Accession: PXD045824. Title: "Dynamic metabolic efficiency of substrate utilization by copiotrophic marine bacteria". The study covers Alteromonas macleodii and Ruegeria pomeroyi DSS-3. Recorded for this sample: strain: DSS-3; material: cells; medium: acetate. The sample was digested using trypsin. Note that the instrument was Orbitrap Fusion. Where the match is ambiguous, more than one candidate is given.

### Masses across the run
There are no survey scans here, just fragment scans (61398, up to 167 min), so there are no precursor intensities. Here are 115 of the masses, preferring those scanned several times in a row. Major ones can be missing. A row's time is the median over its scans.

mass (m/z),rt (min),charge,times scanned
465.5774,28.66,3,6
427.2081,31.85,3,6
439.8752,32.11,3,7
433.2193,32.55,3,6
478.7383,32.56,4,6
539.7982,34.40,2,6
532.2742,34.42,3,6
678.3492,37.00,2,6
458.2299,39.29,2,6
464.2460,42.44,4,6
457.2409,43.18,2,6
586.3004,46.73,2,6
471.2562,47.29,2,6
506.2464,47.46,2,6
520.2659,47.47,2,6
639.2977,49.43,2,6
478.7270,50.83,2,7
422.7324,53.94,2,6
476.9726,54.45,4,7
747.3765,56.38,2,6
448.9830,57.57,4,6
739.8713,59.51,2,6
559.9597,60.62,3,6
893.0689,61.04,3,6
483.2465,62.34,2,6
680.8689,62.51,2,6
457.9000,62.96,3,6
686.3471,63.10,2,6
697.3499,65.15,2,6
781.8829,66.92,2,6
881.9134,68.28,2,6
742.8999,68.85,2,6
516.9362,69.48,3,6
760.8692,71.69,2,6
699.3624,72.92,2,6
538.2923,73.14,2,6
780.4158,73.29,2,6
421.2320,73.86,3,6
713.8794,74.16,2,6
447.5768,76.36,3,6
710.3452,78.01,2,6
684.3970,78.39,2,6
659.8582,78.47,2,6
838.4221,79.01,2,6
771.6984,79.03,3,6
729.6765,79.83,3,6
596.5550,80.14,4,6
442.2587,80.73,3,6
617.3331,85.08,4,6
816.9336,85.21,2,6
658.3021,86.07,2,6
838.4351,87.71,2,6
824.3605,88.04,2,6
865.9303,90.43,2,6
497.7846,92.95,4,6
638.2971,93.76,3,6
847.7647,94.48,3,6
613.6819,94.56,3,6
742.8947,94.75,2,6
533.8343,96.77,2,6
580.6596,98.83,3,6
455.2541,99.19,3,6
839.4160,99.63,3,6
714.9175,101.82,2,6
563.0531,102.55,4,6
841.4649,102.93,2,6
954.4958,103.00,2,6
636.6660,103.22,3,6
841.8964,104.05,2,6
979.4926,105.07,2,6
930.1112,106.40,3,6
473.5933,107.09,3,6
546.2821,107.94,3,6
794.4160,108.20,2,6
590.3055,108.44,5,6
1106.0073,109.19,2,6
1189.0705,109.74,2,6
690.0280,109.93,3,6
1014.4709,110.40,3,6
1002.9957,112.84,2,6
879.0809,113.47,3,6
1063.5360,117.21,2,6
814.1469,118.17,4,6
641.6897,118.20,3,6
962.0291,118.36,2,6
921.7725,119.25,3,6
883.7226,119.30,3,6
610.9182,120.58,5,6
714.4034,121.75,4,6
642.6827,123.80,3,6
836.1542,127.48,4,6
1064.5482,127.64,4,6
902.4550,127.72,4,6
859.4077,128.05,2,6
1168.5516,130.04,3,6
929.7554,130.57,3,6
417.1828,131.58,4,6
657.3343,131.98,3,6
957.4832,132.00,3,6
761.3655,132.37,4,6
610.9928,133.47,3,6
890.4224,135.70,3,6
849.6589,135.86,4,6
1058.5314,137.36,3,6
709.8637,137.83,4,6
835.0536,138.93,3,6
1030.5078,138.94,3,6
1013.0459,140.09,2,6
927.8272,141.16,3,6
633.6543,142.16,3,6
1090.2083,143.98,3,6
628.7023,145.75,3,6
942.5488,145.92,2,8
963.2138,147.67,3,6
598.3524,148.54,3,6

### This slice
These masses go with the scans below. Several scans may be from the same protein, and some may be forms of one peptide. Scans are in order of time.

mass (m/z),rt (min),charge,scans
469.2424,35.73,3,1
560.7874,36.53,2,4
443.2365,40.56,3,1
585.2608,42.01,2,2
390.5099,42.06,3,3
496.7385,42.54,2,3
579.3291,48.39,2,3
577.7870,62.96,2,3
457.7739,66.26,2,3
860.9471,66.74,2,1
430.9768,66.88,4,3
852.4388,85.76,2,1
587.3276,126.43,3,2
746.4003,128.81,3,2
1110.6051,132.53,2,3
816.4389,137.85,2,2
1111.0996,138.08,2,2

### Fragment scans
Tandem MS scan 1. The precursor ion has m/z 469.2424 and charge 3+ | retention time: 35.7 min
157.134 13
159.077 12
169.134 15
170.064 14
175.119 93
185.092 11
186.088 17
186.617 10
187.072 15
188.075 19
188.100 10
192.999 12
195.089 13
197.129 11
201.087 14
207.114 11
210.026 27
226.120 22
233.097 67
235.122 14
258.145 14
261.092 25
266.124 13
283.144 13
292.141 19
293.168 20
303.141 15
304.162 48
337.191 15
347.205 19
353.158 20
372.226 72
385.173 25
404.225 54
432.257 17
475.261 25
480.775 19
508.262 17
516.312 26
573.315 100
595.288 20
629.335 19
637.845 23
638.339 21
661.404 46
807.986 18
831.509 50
Matched peaks: 159.077 internal-EG-CO, 175.119 y1, 186.088 internal-GGA, 187.072 internal-EG, 201.087 internal-AE, 233.097 a2, 258.145 internal-KE, 261.092 b2, 304.162 y2, 432.257 y3, 480.775 y8²⁺, 573.315 y11²⁺, 629.335 y12-NH3²⁺, 637.845 y12²⁺, 661.404 y5, 831.509 y7
What it could be:
1. MEGGAEGLTKKER (confidence 0.99)
Protein: Small ribosomal subunit protein uS2 (rpsB, Q5LRZ4)

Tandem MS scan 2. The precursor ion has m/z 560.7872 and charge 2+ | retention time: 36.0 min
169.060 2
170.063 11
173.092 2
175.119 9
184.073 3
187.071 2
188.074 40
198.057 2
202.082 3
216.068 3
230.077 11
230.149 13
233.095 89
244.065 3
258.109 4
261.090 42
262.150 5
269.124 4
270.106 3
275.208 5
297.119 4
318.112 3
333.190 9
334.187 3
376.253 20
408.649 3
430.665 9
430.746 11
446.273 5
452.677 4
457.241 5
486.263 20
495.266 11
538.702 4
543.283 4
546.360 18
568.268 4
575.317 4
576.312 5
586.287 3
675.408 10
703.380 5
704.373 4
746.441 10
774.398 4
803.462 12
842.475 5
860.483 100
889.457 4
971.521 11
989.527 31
Against scan 1, this peptide measures about 285.15 Da lighter. Shared peaks include that scan's b2. Shifted by that mass, divided by the ion's charge: that scan's y5 to 376.253 (y3 here), y7 to 546.360 (y5 here), y11²⁺ to 430.746 (y9²⁺ here), y12²⁺ to 495.266 (y10²⁺ here).
Matched peaks: 169.060 internal-EG-H2O, 187.071 internal-EG, 230.149 internal-TK, 233.095 a2, 258.109 internal-GAE, 261.090 b2, 275.208 y2, 318.112 b3, 376.253 y3, 430.746 y9²⁺, 486.263 y10-H2O²⁺, 495.266 y10²⁺, 546.360 y5, 675.408 y6, 746.441 y7, 803.462 y8, 842.475 y9-H2O, 860.483 y9, 971.521 y10-H2O, 989.527 y10
What it could be:
1. MEGGAEGLTKK (confidence 0.99)
Protein: Small ribosomal subunit protein uS2 (rpsB, Q5LRZ4)

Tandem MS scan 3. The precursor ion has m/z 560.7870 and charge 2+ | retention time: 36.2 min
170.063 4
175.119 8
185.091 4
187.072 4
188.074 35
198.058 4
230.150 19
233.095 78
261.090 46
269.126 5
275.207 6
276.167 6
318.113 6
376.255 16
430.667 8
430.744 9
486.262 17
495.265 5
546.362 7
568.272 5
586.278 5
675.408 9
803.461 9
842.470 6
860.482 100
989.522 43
The same precursor as scan 2 and at about the same time. Shared peaks include scan 2's y3, y5, y6, y8, y9, y9²⁺, y10 and y10²⁺.
Matched peaks: 187.072 internal-EG, 230.150 internal-TK, 233.095 a2, 261.090 b2, 275.207 y2, 318.113 b3, 376.255 y3, 430.744 y9²⁺, 486.262 y10-H2O²⁺, 495.265 y10²⁺, 546.362 y5, 675.408 y6, 803.461 y8, 842.470 y9-H2O, 860.482 y9, 989.522 y10
What it could be:
1. MEGGAEGLTKK (confidence 0.99)
Protein: Small ribosomal subunit protein uS2 (rpsB, Q5LRZ4)

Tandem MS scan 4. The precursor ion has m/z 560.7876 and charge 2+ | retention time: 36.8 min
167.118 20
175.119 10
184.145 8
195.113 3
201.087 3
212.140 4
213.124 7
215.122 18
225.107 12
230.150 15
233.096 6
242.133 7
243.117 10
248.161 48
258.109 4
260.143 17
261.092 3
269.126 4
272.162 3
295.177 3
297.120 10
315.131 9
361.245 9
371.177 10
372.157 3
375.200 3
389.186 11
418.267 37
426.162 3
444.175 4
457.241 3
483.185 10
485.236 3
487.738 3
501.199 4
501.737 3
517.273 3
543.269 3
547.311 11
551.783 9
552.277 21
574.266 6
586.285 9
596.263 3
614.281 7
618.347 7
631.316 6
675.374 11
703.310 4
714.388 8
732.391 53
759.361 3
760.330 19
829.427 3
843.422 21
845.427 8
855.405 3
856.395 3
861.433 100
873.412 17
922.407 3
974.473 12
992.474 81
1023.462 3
Matched peaks: 201.087 internal-AE, 230.150 y2-H2O, 233.096 internal-ME-CO, 242.133 b2-H2O, 243.117 b2-NH3, 248.161 y2, 258.109 internal-GAE, 260.143 b2, 261.092 internal-ME, 272.162 internal-GLT, 315.131 internal-EGGA, 361.245 y3, 371.177 b3-H2O, 372.157 b3-NH3, 389.186 b3, 418.267 y4, 487.738 b10²⁺, 547.311 y5, 551.783 p-H2O²⁺, 552.277 p-NH3²⁺, 574.266 b6, 618.347 y6, 675.374 y7, 703.310 b7, 732.391 y8, 760.330 b8, 843.422 y9-H2O, 855.405 b9-H2O, 856.395 b9-NH3, 861.433 y9, 873.412 b9, 992.474 y10
What it could be:
1. KMEGGAEGLTK (confidence 0.99)
Protein: Small ribosomal subunit protein uS2 (rpsB, Q5LRZ4)

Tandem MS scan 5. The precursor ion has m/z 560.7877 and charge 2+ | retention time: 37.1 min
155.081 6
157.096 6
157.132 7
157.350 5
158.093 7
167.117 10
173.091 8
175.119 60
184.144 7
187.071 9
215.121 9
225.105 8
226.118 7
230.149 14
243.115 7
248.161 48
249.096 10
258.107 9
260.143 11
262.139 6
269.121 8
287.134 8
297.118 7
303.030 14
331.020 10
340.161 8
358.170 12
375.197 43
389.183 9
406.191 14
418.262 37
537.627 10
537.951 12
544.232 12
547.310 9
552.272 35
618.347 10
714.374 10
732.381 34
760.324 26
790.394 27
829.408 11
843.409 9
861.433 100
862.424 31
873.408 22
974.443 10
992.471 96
The same precursor as scan 4 and at about the same time. Shared peaks include scan 4's b9, y2, y4, y5, y6, y8, y9 and y10.
Matched peaks: 187.071 internal-EG, 230.149 y2-H2O, 243.115 b2-NH3, 248.161 y2, 258.107 internal-GAE, 260.143 b2, 389.183 b3, 418.262 y4, 547.310 y5, 552.272 p-NH3²⁺, 618.347 y6, 714.374 y8-H2O, 732.381 y8, 760.324 b8, 843.409 y9-H2O, 861.433 y9, 873.408 b9, 974.443 b10, 992.471 y10
What it could be:
1. KMEGGAEGLTK (confidence 0.99)
Protein: Small ribosomal subunit protein uS2 (rpsB, Q5LRZ4)

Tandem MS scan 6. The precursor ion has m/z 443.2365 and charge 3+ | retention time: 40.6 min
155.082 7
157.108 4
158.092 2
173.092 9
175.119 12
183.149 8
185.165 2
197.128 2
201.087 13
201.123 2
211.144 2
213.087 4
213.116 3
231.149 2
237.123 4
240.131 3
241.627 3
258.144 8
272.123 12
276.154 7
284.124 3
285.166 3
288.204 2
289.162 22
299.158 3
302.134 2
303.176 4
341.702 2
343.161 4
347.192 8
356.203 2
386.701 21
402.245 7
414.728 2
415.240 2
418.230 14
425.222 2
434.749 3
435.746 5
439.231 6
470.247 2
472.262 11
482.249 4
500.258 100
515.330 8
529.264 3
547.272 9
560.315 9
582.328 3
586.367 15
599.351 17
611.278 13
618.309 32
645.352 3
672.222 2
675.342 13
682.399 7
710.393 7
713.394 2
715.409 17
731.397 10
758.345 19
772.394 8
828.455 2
Matched peaks: 155.082 internal-GP, 173.092 internal-AE-CO, 183.149 internal-PI-CO, 201.087 internal-AE, 211.144 internal-PI, 213.116 b4-H2O²⁺, 241.627 b5-H2O²⁺, 258.144 y2-H2O, 272.123 internal-AEA, 276.154 y2, 285.166 b2, 299.158 b6²⁺, 343.161 internal-AEAA, 347.192 y3, 356.203 b3, 414.728 y8²⁺, 418.230 y4, 425.222 b4-H2O, 472.262 a5, 482.249 b5-H2O, 500.258 b5, 529.264 y5-H2O, 547.272 y5, 618.309 y6, 682.399 a7, 710.393 b7, 713.394 y7-H2O, 731.397 y7, 828.455 y8
What it could be:
1. RQASGPIAEAAEK (confidence 0.99)
Protein: Small ribosomal subunit protein uS2 (rpsB, Q5LRZ4)

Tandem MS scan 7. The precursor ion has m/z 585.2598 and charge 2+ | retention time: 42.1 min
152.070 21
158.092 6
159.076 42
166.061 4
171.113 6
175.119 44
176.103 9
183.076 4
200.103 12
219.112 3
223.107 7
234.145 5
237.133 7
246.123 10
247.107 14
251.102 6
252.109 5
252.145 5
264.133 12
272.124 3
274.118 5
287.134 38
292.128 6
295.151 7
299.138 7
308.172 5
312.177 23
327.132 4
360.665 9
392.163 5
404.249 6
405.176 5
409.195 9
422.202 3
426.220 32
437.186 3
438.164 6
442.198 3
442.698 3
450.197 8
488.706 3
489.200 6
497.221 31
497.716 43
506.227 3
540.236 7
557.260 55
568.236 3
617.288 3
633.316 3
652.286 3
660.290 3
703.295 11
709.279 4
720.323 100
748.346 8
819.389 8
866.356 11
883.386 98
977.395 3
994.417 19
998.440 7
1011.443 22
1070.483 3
Matched peaks: 158.092 y1-NH3, 159.076 b2, 175.119 y1, 200.103 internal-AQ, 252.109 internal-NH, 264.133 internal-QY-CO, 287.134 b3, 292.128 internal-QY, 295.151 y2-NH3, 299.138 internal-YY-CO, 312.177 y2, 327.132 internal-YY, 360.665 y5²⁺, 409.195 y3-NH3, 422.202 a4, 426.220 y3, 442.198 y6²⁺, 450.197 b4, 489.200 b8-H2O²⁺, 497.716 y7-NH3²⁺, 506.227 y7²⁺, 540.236 y4-NH3, 557.260 y4, 703.295 y5-NH3, 720.323 y5, 866.356 y6-NH3, 883.386 y6, 977.395 b8-H2O, 994.417 y7-NH3, 1011.443 y7
What it could be:
1. SAQYYMNHR (confidence 0.99)
Protein: Small ribosomal subunit protein uS2 (rpsB, Q5LRZ4)

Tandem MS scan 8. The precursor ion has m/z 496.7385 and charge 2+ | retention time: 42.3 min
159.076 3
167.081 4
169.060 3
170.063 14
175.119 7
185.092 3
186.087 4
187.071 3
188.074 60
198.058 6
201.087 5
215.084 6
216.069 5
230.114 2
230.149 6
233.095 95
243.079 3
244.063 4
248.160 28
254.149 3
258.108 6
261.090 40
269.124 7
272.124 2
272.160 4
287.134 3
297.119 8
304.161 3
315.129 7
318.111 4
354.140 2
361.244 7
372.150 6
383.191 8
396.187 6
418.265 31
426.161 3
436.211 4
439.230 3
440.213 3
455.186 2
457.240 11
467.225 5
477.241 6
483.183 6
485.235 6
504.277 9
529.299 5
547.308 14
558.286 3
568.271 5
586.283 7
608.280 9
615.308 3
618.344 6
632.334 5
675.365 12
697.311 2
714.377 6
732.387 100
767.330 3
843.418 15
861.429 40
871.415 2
Against scan 3, this peptide measures about 128.10 Da lighter. Recurring here: scan 3's b2 and b3. Moved by the same mass: scan 3's y3 to 248.160 (y2 here), y5 to 418.265 (y4 here), y6 to 547.308 (y5 here), y8 to 675.365 (y7 here), y9 to 732.387 (y8 here).
Matched peaks: 159.076 internal-EG-CO, 169.060 internal-EG-H2O, 186.087 internal-GGA, 187.071 internal-EG, 201.087 internal-AE, 230.149 y2-H2O, 233.095 a2, 243.079 b2-H2O, 248.160 y2, 254.149 internal-GLT-H2O, 258.108 internal-GAE, 261.090 b2, 272.160 internal-GLT, 315.129 internal-EGGA, 318.111 b3, 361.244 y3, 418.265 y4, 529.299 y5-H2O, 547.308 y5, 618.344 y6, 675.365 y7, 714.377 y8-H2O, 732.387 y8, 843.418 y9-H2O, 861.429 y9
What it could be:
1. MEGGAEGLTK (confidence 0.99)
Protein: Small ribosomal subunit protein uS2 (rpsB, Q5LRZ4)

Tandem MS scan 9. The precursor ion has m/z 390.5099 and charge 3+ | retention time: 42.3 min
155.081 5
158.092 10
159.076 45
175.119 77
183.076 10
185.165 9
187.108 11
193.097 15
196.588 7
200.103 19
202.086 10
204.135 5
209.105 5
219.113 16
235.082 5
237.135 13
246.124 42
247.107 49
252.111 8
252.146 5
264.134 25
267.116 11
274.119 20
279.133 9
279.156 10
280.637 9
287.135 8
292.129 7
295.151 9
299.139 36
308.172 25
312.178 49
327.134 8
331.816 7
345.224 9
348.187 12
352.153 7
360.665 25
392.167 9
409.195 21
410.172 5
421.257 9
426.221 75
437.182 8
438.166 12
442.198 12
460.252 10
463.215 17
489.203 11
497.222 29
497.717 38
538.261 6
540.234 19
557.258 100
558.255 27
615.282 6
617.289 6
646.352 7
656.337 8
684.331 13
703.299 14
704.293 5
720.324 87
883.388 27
The same neutral mass as scan 7, in a different charge state and at about the same time. Shared peaks include scan 7's y1, y2, y3, y4, y5, y5²⁺, y6 and y6²⁺.
Matched peaks: 158.092 y1-NH3, 159.076 b2, 175.119 y1, 200.103 internal-AQ, 252.111 internal-NH, 264.134 internal-QY-CO, 279.133 y4²⁺, 287.135 b3, 292.129 internal-QY, 295.151 y2-NH3, 299.139 internal-YY-CO, 312.178 y2, 327.134 internal-YY, 352.153 y5-NH3²⁺, 360.665 y5²⁺, 409.195 y3-NH3, 426.221 y3, 442.198 y6²⁺, 489.203 b8-H2O²⁺, 497.717 y7-NH3²⁺, 540.234 y4-NH3, 557.258 y4, 703.299 y5-NH3, 720.324 y5, 883.388 y6
What it could be:
1. SAQYYMNHR (confidence 0.99)
Protein: Small ribosomal subunit protein uS2 (rpsB, Q5LRZ4)

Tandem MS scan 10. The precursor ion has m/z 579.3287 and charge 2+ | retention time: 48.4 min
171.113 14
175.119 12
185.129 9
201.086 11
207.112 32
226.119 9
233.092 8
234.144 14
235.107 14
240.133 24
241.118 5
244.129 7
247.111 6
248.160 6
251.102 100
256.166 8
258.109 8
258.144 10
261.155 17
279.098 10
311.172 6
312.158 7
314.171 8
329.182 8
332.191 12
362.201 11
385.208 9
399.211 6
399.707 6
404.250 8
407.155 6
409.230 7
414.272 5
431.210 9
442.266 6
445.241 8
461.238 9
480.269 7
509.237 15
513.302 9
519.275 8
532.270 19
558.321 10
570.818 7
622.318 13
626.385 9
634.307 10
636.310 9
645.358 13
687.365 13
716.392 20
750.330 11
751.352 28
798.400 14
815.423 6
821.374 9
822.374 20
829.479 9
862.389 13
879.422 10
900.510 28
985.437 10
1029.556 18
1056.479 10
Matched peaks: 240.133 b2-H2O, 241.118 b2-NH3, 244.129 y2-NH3, 256.166 internal-ALA, 258.144 b2, 261.155 y2, 311.172 b3-H2O, 312.158 b3-NH3, 314.171 y6-H2O²⁺, 329.182 b3, 332.191 y3, 385.208 internal-EALA, 414.272 a4, 442.266 b4, 461.238 y4, 513.302 b5, 532.270 y5, 570.818 p-NH3²⁺, 626.385 b6, 645.358 y6, 716.392 y7, 829.479 y8, 900.510 y9, 1029.556 y10
What it could be:
1. KEALAIAEANK (confidence 0.99)
Protein: Small ribosomal subunit protein uS2 (rpsB, Q5LRZ4)

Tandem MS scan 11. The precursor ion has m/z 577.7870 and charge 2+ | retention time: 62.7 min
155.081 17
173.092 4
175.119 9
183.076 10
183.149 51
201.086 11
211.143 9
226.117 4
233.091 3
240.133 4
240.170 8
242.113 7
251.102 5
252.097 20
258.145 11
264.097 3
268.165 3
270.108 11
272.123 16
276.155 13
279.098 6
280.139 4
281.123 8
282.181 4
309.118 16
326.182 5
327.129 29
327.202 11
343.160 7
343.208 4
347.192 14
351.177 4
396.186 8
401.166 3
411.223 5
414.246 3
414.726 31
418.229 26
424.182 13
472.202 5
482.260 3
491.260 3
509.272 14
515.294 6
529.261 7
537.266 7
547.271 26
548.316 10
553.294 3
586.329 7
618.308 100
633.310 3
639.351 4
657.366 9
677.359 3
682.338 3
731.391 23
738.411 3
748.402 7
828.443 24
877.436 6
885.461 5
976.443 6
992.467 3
Against scan 6, this peptide measures about 173.13 Da lighter. The peaks in common include scan 6's y2, y3, y4, y5, y6, y7, y8 and y8²⁺. Moved by the same mass: scan 6's b3 to 183.076 (b2 here), b5 to 327.129 (b4 here), b7 to 537.266 (b6 here).
Matched peaks: 155.081 a2, 173.092 internal-AE-CO, 183.076 b2, 183.149 internal-PI-CO, 201.086 internal-AE, 211.143 internal-PI, 242.113 a3, 252.097 b3-H2O, 258.145 y2-H2O, 268.165 internal-GPI, 270.108 b3, 272.123 internal-AEA, 276.155 y2, 282.181 internal-PIA, 309.118 b4-H2O, 327.129 b4, 343.160 internal-AEAA, 347.192 y3, 396.186 a5, 401.166 internal-EAAE, 411.223 internal-PIAE, 414.726 y8²⁺, 418.229 y4, 424.182 b5, 482.260 internal-PIAEA, 509.272 a6, 529.261 y5-H2O, 537.266 b6, 547.271 y5, 553.294 internal-PIAEAA, 618.308 y6, 731.391 y7, 828.443 y8, 885.461 y9
What it could be:
1. [-17.0265]-QASGPIAEAAEK (confidence 0.99)
Protein: Small ribosomal subunit protein uS2 (rpsB, Q5LRZ4)
Probable second peptide in the scan: AAHAPQGLDDVAATAPAR, charge 3, m/z 577.96; its peaks: 175.119 y1, 280.139 b3, 343.208 y3, 351.177 b4, 414.246 y4, 515.294 y5, 586.329 y6, 633.310 b7, 657.366 y7, 976.443 b10

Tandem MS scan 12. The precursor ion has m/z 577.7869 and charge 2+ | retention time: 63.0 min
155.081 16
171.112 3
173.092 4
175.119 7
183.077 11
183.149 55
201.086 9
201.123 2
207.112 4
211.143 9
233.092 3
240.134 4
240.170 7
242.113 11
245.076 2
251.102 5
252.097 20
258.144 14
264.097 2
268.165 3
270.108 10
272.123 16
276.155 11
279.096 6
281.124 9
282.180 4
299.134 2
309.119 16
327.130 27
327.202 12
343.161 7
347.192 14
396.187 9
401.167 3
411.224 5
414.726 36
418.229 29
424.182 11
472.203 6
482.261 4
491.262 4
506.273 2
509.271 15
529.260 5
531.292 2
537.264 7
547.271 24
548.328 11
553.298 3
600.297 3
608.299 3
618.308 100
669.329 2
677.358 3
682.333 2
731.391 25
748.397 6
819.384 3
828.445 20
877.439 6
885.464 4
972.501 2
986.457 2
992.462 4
The same precursor as scan 11 and at about the same time. Shared peaks include scan 11's y3, y4, y5, y6, y7, y8, y8²⁺ and y9.
Matched peaks: 155.081 a2, 173.092 internal-AE-CO, 183.077 b2, 183.149 internal-PI-CO, 201.086 internal-AE, 211.143 internal-PI, 242.113 a3, 252.097 b3-H2O, 258.144 y2-H2O, 268.165 internal-GPI, 270.108 b3, 272.123 internal-AEA, 276.155 y2, 282.180 internal-PIA, 299.134 a4, 309.119 b4-H2O, 327.130 b4, 343.161 internal-AEAA, 347.192 y3, 396.187 a5, 401.167 internal-EAAE, 411.224 internal-PIAE, 414.726 y8²⁺, 418.229 y4, 424.182 b5, 482.261 internal-PIAEA, 509.271 a6, 529.260 y5-H2O, 537.264 b6, 547.271 y5, 553.298 internal-PIAEAA, 600.297 y6-H2O, 608.299 b7, 618.308 y6, 731.391 y7, 828.445 y8, 885.464 y9, 972.501 y10
What it could be:
1. [-17.0265]-QASGPIAEAAEK (confidence 0.99)
Protein: Small ribosomal subunit protein uS2 (rpsB, Q5LRZ4)

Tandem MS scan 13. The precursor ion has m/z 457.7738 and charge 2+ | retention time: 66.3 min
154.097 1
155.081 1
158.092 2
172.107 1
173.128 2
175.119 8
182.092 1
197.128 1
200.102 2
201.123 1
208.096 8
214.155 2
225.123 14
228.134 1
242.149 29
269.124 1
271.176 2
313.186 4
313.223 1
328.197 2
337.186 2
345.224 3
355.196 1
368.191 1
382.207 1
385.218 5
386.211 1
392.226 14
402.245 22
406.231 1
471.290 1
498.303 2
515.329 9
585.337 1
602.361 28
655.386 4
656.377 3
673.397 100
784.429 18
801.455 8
Matched peaks: 158.092 y1-NH3, 172.107 internal-QA-CO, 173.128 internal-SL-CO, 175.119 y1, 200.102 internal-QA, 201.123 internal-SL, 214.155 a2, 225.123 b2-NH3, 228.134 internal-LGG, 242.149 b2, 271.176 y2-NH3, 313.186 b3, 328.197 y3-NH3, 345.224 y3, 382.207 b4-H2O, 385.218 y4-NH3, 392.226 y8-H2O²⁺, 402.245 y4, 498.303 y5-NH3, 515.329 y5, 585.337 y6-NH3, 602.361 y6, 655.386 y7-H2O, 656.377 y7-NH3, 673.397 y7, 784.429 y8-NH3, 801.455 y8
What it could be:
1. LQASLGGIR (confidence 0.99)
Protein: Small ribosomal subunit protein uS2 (rpsB, Q5LRZ4)

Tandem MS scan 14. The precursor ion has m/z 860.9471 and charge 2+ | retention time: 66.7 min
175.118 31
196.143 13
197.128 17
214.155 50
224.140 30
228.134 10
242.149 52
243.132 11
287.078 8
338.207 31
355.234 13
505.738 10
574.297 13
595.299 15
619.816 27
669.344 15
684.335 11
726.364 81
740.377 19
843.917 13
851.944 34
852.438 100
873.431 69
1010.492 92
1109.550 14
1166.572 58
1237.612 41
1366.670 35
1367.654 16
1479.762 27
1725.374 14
Matched peaks: 175.118 y1, 214.155 a2, 224.140 b2-H2O, 228.134 internal-AGV, 242.149 b2, 243.132 internal-LE, 338.207 b3-NH3, 355.234 b3, 595.299 b11²⁺, 669.344 y5, 726.364 y6, 740.377 y13²⁺, 851.944 p-H2O²⁺, 852.438 p-NH3²⁺, 873.431 y7, 1010.492 y8, 1109.550 y9, 1166.572 y10, 1237.612 y11, 1366.670 y12, 1479.762 y13
What it could be:
1. QLLEAGVHFGHQTQR (confidence 0.99)
Protein: Small ribosomal subunit protein uS2 (rpsB, Q5LRZ4)

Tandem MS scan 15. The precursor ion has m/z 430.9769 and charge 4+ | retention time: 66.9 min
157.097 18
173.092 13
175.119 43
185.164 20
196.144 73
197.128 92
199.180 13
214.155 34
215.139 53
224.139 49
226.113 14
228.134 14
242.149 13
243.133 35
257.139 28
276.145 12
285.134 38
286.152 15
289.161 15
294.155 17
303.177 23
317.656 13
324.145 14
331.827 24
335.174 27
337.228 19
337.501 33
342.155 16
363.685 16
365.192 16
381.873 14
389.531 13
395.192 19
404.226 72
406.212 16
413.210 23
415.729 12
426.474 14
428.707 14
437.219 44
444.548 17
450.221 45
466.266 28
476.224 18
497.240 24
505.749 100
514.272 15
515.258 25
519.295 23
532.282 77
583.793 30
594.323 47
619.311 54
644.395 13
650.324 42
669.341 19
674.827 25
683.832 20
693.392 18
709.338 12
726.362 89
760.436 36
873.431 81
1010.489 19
The same neutral mass as scan 14, in a different charge state and at about the same time. Shared peaks include scan 14's b2, y1, y5, y6, y7 and y8.
Matched peaks: 157.097 internal-GV, 175.119 y1, 214.155 a2, 215.139 internal-LE-CO, 224.139 b2-H2O, 228.134 internal-AGV, 242.149 b2, 243.133 internal-LE, 257.139 internal-HF-CO, 285.134 internal-HF, 286.152 y2-NH3, 294.155 internal-GVH, 303.177 y2, 335.174 y5²⁺, 337.501 y8³⁺, 342.155 internal-HFG, 363.685 y6²⁺, 365.192 internal-AGVH, 389.531 y10³⁺, 404.226 y3, 413.210 y11³⁺, 415.729 b8-H2O²⁺, 426.474 p-H2O⁴⁺, 428.707 y7-NH3²⁺, 437.219 y7²⁺, 466.266 b4-H2O, 497.240 y8-NH3²⁺, 505.749 y8²⁺, 514.272 y4-H2O, 515.258 y4-NH3, 532.282 y4, 583.793 y10²⁺, 594.323 b6-H2O, 619.311 y11²⁺, 669.341 y5, 674.827 y12-H2O²⁺, 683.832 y12²⁺, 693.392 b7-H2O, 709.338 y6-NH3, 726.362 y6, 873.431 y7, 1010.489 y8
What it could be:
1. QLLEAGVHFGHQTQR (confidence 0.99)
Protein: Small ribosomal subunit protein uS2 (rpsB, Q5LRZ4)

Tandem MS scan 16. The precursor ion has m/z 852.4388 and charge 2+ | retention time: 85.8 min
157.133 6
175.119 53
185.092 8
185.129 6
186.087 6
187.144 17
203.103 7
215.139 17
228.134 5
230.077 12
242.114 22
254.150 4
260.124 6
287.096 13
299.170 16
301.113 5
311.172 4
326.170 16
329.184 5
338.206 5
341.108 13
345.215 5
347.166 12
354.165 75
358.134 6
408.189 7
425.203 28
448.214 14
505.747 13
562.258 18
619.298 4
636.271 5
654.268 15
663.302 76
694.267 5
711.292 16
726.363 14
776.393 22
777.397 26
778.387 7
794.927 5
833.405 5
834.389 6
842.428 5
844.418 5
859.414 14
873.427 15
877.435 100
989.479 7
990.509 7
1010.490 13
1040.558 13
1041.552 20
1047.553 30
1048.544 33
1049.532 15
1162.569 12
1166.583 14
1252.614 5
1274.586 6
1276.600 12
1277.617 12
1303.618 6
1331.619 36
Compared with scan 15, the neutral mass is about 17.02 Da lighter. Shared peaks include scan 15's y1, y6, y7, y8 and y8²⁺.
Matched peaks: 175.119 y1, 338.206 b3, 505.747 y8²⁺, 726.363 y6, 873.427 y7, 1010.490 y8, 1166.583 y10
What it could be:
1. [-17.0265]-QLLEAGVHFGHQTQR (confidence 0.90)
Protein: Small ribosomal subunit protein uS2 (rpsB, Q5LRZ4)

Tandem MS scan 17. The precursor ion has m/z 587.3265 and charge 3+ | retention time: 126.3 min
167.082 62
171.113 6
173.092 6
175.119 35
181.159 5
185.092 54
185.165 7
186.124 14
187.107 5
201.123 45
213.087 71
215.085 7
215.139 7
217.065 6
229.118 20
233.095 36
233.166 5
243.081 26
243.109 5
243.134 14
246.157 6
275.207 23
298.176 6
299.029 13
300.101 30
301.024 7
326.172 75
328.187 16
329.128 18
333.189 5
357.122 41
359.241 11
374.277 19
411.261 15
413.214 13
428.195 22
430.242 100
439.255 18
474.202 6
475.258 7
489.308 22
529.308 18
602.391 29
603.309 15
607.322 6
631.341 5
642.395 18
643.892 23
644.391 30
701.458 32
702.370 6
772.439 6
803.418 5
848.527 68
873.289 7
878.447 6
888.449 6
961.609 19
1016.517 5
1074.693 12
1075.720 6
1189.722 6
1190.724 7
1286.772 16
Matched peaks: 233.095 a2, 243.081 b2-H2O, 275.207 y2, 300.101 b3-H2O, 326.172 internal-PDL, 328.187 internal-VID, 357.122 b4-H2O, 374.277 y3, 439.255 internal-PDLL, 474.202 b5, 475.258 internal-FVID, 489.308 y4, 602.391 y5, 643.892 y11²⁺, 644.391 y11²⁺ iso1, 701.458 y6, 848.527 y7, 961.609 y8, 1074.693 y9, 1189.722 y10, 1190.724 y10 iso1, 1286.772 y11
What it could be:
1. EMGGVPDLLFVIDVKK (confidence 0.99)
Protein: Small ribosomal subunit protein uS2 (rpsB, Q5LRZ4)

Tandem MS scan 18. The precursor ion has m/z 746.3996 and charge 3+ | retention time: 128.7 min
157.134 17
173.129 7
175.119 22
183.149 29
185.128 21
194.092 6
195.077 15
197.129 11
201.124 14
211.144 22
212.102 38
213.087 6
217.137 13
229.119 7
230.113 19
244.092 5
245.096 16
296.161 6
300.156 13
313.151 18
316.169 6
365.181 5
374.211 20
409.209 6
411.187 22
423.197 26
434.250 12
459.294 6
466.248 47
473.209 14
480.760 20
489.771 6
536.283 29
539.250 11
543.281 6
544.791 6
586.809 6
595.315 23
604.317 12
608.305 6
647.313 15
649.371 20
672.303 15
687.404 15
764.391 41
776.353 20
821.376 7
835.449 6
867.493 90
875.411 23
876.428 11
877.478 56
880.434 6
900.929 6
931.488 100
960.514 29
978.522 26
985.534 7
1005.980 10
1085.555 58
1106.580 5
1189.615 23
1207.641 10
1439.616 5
Matched peaks: 157.134 internal-AL-CO, 173.129 internal-TV-CO, 185.128 internal-AL, 197.129 internal-VP, 201.124 internal-TV, 212.102 b4²⁺, 229.119 internal-LD, 230.113 internal-TQ, 244.092 internal-DQ, 245.096 internal-PM[+15.9949], 409.209 y7-NH3²⁺, 423.197 b4, 434.250 y8-CH4SO²⁺, 459.294 y4, 466.248 y8²⁺, 473.209 internal-PM[+15.9949]LD, 480.760 b9-H2O²⁺, 536.283 b5, 544.791 b10-H2O²⁺, 595.315 b11-H2O²⁺, 604.317 b11²⁺, 649.371 b6, 672.303 internal-PM[+15.9949]LDQA, 687.404 y6, 764.391 b7, 867.493 y8-CH4SO, 877.478 b8, 931.488 y8, 960.514 b9-H2O, 978.522 b9, 1106.580 b10, 1189.615 b11-H2O
What it could be:
1. N[+0.9840]GIHILDLTQTVPM[+15.9949]LDQALK (confidence 0.95)
Protein: Small ribosomal subunit protein uS2 (rpsB, Q5LRZ4)

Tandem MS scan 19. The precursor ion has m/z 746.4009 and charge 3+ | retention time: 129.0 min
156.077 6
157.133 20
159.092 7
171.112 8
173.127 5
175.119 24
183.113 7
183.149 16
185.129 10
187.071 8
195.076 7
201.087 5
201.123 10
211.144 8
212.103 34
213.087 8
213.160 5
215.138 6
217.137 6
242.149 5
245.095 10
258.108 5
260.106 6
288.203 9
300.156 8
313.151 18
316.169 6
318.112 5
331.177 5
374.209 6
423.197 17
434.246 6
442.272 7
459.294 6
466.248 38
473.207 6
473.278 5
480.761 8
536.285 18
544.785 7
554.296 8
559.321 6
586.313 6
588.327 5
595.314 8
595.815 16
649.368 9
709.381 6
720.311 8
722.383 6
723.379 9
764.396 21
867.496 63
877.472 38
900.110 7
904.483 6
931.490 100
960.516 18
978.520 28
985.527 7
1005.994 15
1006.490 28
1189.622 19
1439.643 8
Same precursor as scan 18 and at about the same time. The peaks in common include that scan's b5, b6, b7, b8, b9, y4, y8 and y8²⁺.
Matched peaks: 157.133 internal-AL-CO, 171.112 internal-GI, 173.127 internal-TV-CO, 183.113 internal-TV-H2O, 185.129 internal-AL, 201.123 internal-TV, 212.103 b4²⁺, 215.138 internal-LT, 245.095 internal-PM[+15.9949], 423.197 b4, 434.246 y8-CH4SO²⁺, 442.272 y4-NH3, 459.294 y4, 466.248 y8²⁺, 473.207 internal-PM[+15.9949]LD, 480.761 b9-H2O²⁺, 536.285 b5, 544.785 b10-H2O²⁺, 595.314 b11-H2O²⁺, 595.815 b11-NH3²⁺, 649.368 b6, 764.396 b7, 867.496 y8-CH4SO, 877.472 b8, 931.490 y8, 960.516 b9-H2O, 978.520 b9, 1189.622 b11-H2O
What it could be:
1. N[+0.9840]GIHILDLTQTVPM[+15.9949]LDQALK (confidence 0.85)
Protein: Small ribosomal subunit protein uS2 (rpsB, Q5LRZ4)

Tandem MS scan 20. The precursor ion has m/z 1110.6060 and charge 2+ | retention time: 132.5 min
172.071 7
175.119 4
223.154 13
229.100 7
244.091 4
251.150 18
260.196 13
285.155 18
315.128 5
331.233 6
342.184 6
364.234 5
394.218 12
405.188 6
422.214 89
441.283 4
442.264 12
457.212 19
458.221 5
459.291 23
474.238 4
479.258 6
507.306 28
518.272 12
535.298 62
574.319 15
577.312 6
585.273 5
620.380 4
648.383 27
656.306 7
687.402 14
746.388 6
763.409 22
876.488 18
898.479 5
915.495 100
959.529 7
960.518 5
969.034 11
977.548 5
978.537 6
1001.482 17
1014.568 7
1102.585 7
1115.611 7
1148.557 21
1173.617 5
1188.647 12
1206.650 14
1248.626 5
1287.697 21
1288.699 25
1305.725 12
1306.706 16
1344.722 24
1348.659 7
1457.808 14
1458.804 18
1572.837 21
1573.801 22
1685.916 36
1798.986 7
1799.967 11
Matched peaks: 172.071 b2, 223.154 internal-IH-CO, 229.100 internal-PM, 244.091 internal-DQ, 251.150 internal-IH, 260.196 y2, 285.155 b3, 315.128 internal-DQA, 331.233 y3, 342.184 internal-PML, 364.234 internal-IHI, 394.218 a4, 405.188 b4-NH3, 422.214 b4, 441.283 y4-H2O, 442.264 y4-NH3, 457.212 internal-PMLD, 458.221 internal-DLTQ, 459.291 y4, 479.258 internal-HILD, 507.306 a5, 518.272 b5-NH3, 535.298 b5, 574.319 y5, 585.273 internal-PMLDQ, 648.383 b6, 656.306 internal-PMLDQA, 687.402 y6, 746.388 b7-NH3, 763.409 b7, 876.488 b8, 898.479 y8-NH3, 915.495 y8, 959.529 b9-H2O, 960.518 b9-NH3, 977.548 b9, 1014.568 y9, 1115.611 y10, 1188.647 b11-H2O, 1206.650 b11, 1287.697 b12-H2O, 1288.699 b12-NH3, 1305.725 b12, 1344.722 y12, 1457.808 y13, 1458.804 y13 iso1, 1572.837 y14, 1685.916 y15, 1798.986 y16
What it could be:
1. NGIHILDLTQTVPMLDQALK (confidence 0.99)
Protein: Small ribosomal subunit protein uS2 (rpsB, Q5LRZ4)

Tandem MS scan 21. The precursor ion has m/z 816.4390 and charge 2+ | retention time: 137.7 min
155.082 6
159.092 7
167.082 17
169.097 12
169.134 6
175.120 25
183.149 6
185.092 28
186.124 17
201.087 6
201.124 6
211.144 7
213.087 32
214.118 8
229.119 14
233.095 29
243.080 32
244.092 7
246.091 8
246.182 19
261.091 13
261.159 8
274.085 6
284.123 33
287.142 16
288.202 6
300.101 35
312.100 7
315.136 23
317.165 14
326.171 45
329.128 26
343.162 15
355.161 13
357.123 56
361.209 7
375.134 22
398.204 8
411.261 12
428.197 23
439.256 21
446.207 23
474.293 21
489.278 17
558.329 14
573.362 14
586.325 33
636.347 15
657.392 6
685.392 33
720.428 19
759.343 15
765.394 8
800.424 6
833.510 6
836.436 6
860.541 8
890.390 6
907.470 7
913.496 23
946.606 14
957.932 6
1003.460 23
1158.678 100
Relative to scan 17, the neutral mass is about 128.09 Da lighter. Shifted by that mass: scan 17's y3 to 246.182 (y2 here), y4 to 361.209 (y3 here), y5 to 474.293 (y4 here), y6 to 573.362 (y5 here), y7 to 720.428 (y6 here).
Matched peaks: 214.118 internal-GGV, 233.095 a2, 243.080 b2-H2O, 246.091 internal-MGG, 246.182 y2, 261.091 b2, 300.101 b3-H2O, 326.171 internal-PDL, 357.123 b4-H2O, 361.209 y3, 375.134 b4, 439.256 internal-PDLL, 474.293 y4, 573.362 y5, 586.325 internal-PDLLF, 685.392 internal-PDLLFV, 720.428 y6, 833.510 y7, 946.606 y8, 1158.678 y10
What it could be:
1. EMGGVPDLLFVIDVK (confidence 0.99)
Protein: Small ribosomal subunit protein uS2 (rpsB, Q5LRZ4)

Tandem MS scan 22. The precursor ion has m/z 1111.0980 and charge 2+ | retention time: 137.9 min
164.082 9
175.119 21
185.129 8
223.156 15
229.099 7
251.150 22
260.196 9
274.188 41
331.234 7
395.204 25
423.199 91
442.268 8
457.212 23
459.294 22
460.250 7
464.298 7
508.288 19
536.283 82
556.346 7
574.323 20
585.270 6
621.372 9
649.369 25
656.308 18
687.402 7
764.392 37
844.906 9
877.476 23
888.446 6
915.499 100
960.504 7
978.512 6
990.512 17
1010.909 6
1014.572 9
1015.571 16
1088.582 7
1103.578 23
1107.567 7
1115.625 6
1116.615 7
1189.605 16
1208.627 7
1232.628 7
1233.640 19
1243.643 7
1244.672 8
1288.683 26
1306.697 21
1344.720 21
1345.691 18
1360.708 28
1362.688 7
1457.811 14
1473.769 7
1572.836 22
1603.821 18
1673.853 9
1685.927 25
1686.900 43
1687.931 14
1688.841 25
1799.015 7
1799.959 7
Relative to scan 20, the neutral mass is about 0.98 Da heavier. The peaks in common include scan 20's y8, y9, y10, y12, y13, y14, y15 and y16. Shifted by that mass: scan 20's b4 to 423.199, b5 to 536.283, b6 to 649.369, b7 to 764.392, b8 to 877.476.
Matched peaks: 185.129 internal-AL, 223.156 internal-IH-CO, 229.099 internal-PM, 251.150 internal-IH, 260.196 y2, 331.234 y3, 395.204 a4, 423.199 b4, 442.268 y4-NH3, 457.212 internal-PMLD, 459.294 y4, 508.288 a5, 536.283 b5, 574.323 y5, 585.270 internal-PMLDQ, 621.372 a6, 649.369 b6, 656.308 internal-PMLDQA, 687.402 y6, 764.392 b7, 877.476 b8, 915.499 y8, 960.504 b9-H2O, 978.512 b9, 1014.572 y9, 1088.582 b10-H2O, 1115.625 y10, 1189.605 b11-H2O, 1288.683 b12-H2O, 1306.697 b12, 1344.720 y12, 1457.811 y13, 1572.836 y14, 1685.927 y15, 1799.015 y16
What it could be:
1. N[+0.9840]GIHILDLTQTVPMLDQALK (confidence 0.95)
Protein: Small ribosomal subunit protein uS2 (rpsB, Q5LRZ4)

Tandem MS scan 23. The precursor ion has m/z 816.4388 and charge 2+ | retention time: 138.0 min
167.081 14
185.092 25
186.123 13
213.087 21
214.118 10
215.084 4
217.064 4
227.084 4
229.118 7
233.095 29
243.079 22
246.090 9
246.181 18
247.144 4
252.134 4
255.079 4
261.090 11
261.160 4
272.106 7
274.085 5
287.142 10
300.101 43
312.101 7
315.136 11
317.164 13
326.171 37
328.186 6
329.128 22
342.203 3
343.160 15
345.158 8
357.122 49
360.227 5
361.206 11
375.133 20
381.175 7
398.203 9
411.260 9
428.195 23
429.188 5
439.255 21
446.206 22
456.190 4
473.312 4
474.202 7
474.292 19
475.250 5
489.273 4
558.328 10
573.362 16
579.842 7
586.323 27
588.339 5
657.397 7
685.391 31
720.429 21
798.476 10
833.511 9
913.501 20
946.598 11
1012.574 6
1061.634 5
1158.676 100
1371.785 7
Same precursor as scan 21 and at about the same time. Shared peaks include that scan's y2, y3, y4, y5, y6, y7, y8 and y10.
Matched peaks: 185.092 internal-PD-CO, 213.087 internal-PD, 214.118 internal-GGV, 229.118 internal-DL, 233.095 a2, 243.079 b2-H2O, 246.090 internal-MGG, 246.181 y2, 247.144 internal-FV, 261.090 b2, 261.160 internal-LF, 300.101 b3-H2O, 326.171 internal-PDL, 328.186 internal-VID, 342.203 internal-DLL, 345.158 internal-MGGV, 357.122 b4-H2O, 360.227 internal-LFV, 361.206 y3, 375.133 b4, 439.255 internal-PDLL, 446.206 a5, 456.190 b5-H2O, 473.312 internal-LLFV, 474.202 b5, 474.292 y4, 489.273 internal-DLLF, 573.362 y5, 579.842 y10²⁺, 586.323 internal-PDLLF, 685.391 internal-PDLLFV, 720.429 y6, 833.511 y7, 946.598 y8, 1158.676 y10, 1371.785 y13
What it could be:
1. EMGGVPDLLFVIDVK (confidence 0.99)
Protein: Small ribosomal subunit protein uS2 (rpsB, Q5LRZ4)

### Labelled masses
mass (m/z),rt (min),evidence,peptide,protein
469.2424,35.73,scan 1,MEGGAEGLTKKER,rpsB
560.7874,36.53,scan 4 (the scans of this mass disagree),KMEGGAEGLTK,rpsB
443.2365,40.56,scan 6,RQASGPIAEAAEK,rpsB
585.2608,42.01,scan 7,SAQYYMNHR,rpsB
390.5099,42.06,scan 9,SAQYYMNHR,rpsB
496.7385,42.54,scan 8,MEGGAEGLTK,rpsB
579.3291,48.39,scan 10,KEALAIAEANK,rpsB
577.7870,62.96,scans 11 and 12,[-17.0265]-QASGPIAEAAEK,rpsB
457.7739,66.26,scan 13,LQASLGGIR,rpsB
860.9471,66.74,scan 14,QLLEAGVHFGHQTQR,rpsB
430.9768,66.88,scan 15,QLLEAGVHFGHQTQR,rpsB
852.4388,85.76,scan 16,[-17.0265]-QLLEAGVHFGHQTQR,rpsB
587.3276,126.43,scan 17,EMGGVPDLLFVIDVKK,rpsB
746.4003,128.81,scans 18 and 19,N[+0.9840]GIHILDLTQTVPM[+15.9949]LDQALK,rpsB
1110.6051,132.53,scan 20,NGIHILDLTQTVPMLDQALK,rpsB
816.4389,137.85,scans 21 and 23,EMGGVPDLLFVIDVK,rpsB
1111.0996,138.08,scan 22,N[+0.9840]GIHILDLTQTVPMLDQALK,rpsB

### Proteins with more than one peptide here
- Scans 1, 2, 3, 4, 5, 6, 7, 8, 9, 10, 11, 12, 13, 14, 15, 16, 17, 18, 19, 20, 21, 22 and 23: 13 peptides of Small ribosomal subunit protein uS2 (rpsB, Q5LRZ4). These scans cover residues 10-24, 38-57, 76-97, 122-135 and 145-179 of its 257 residues.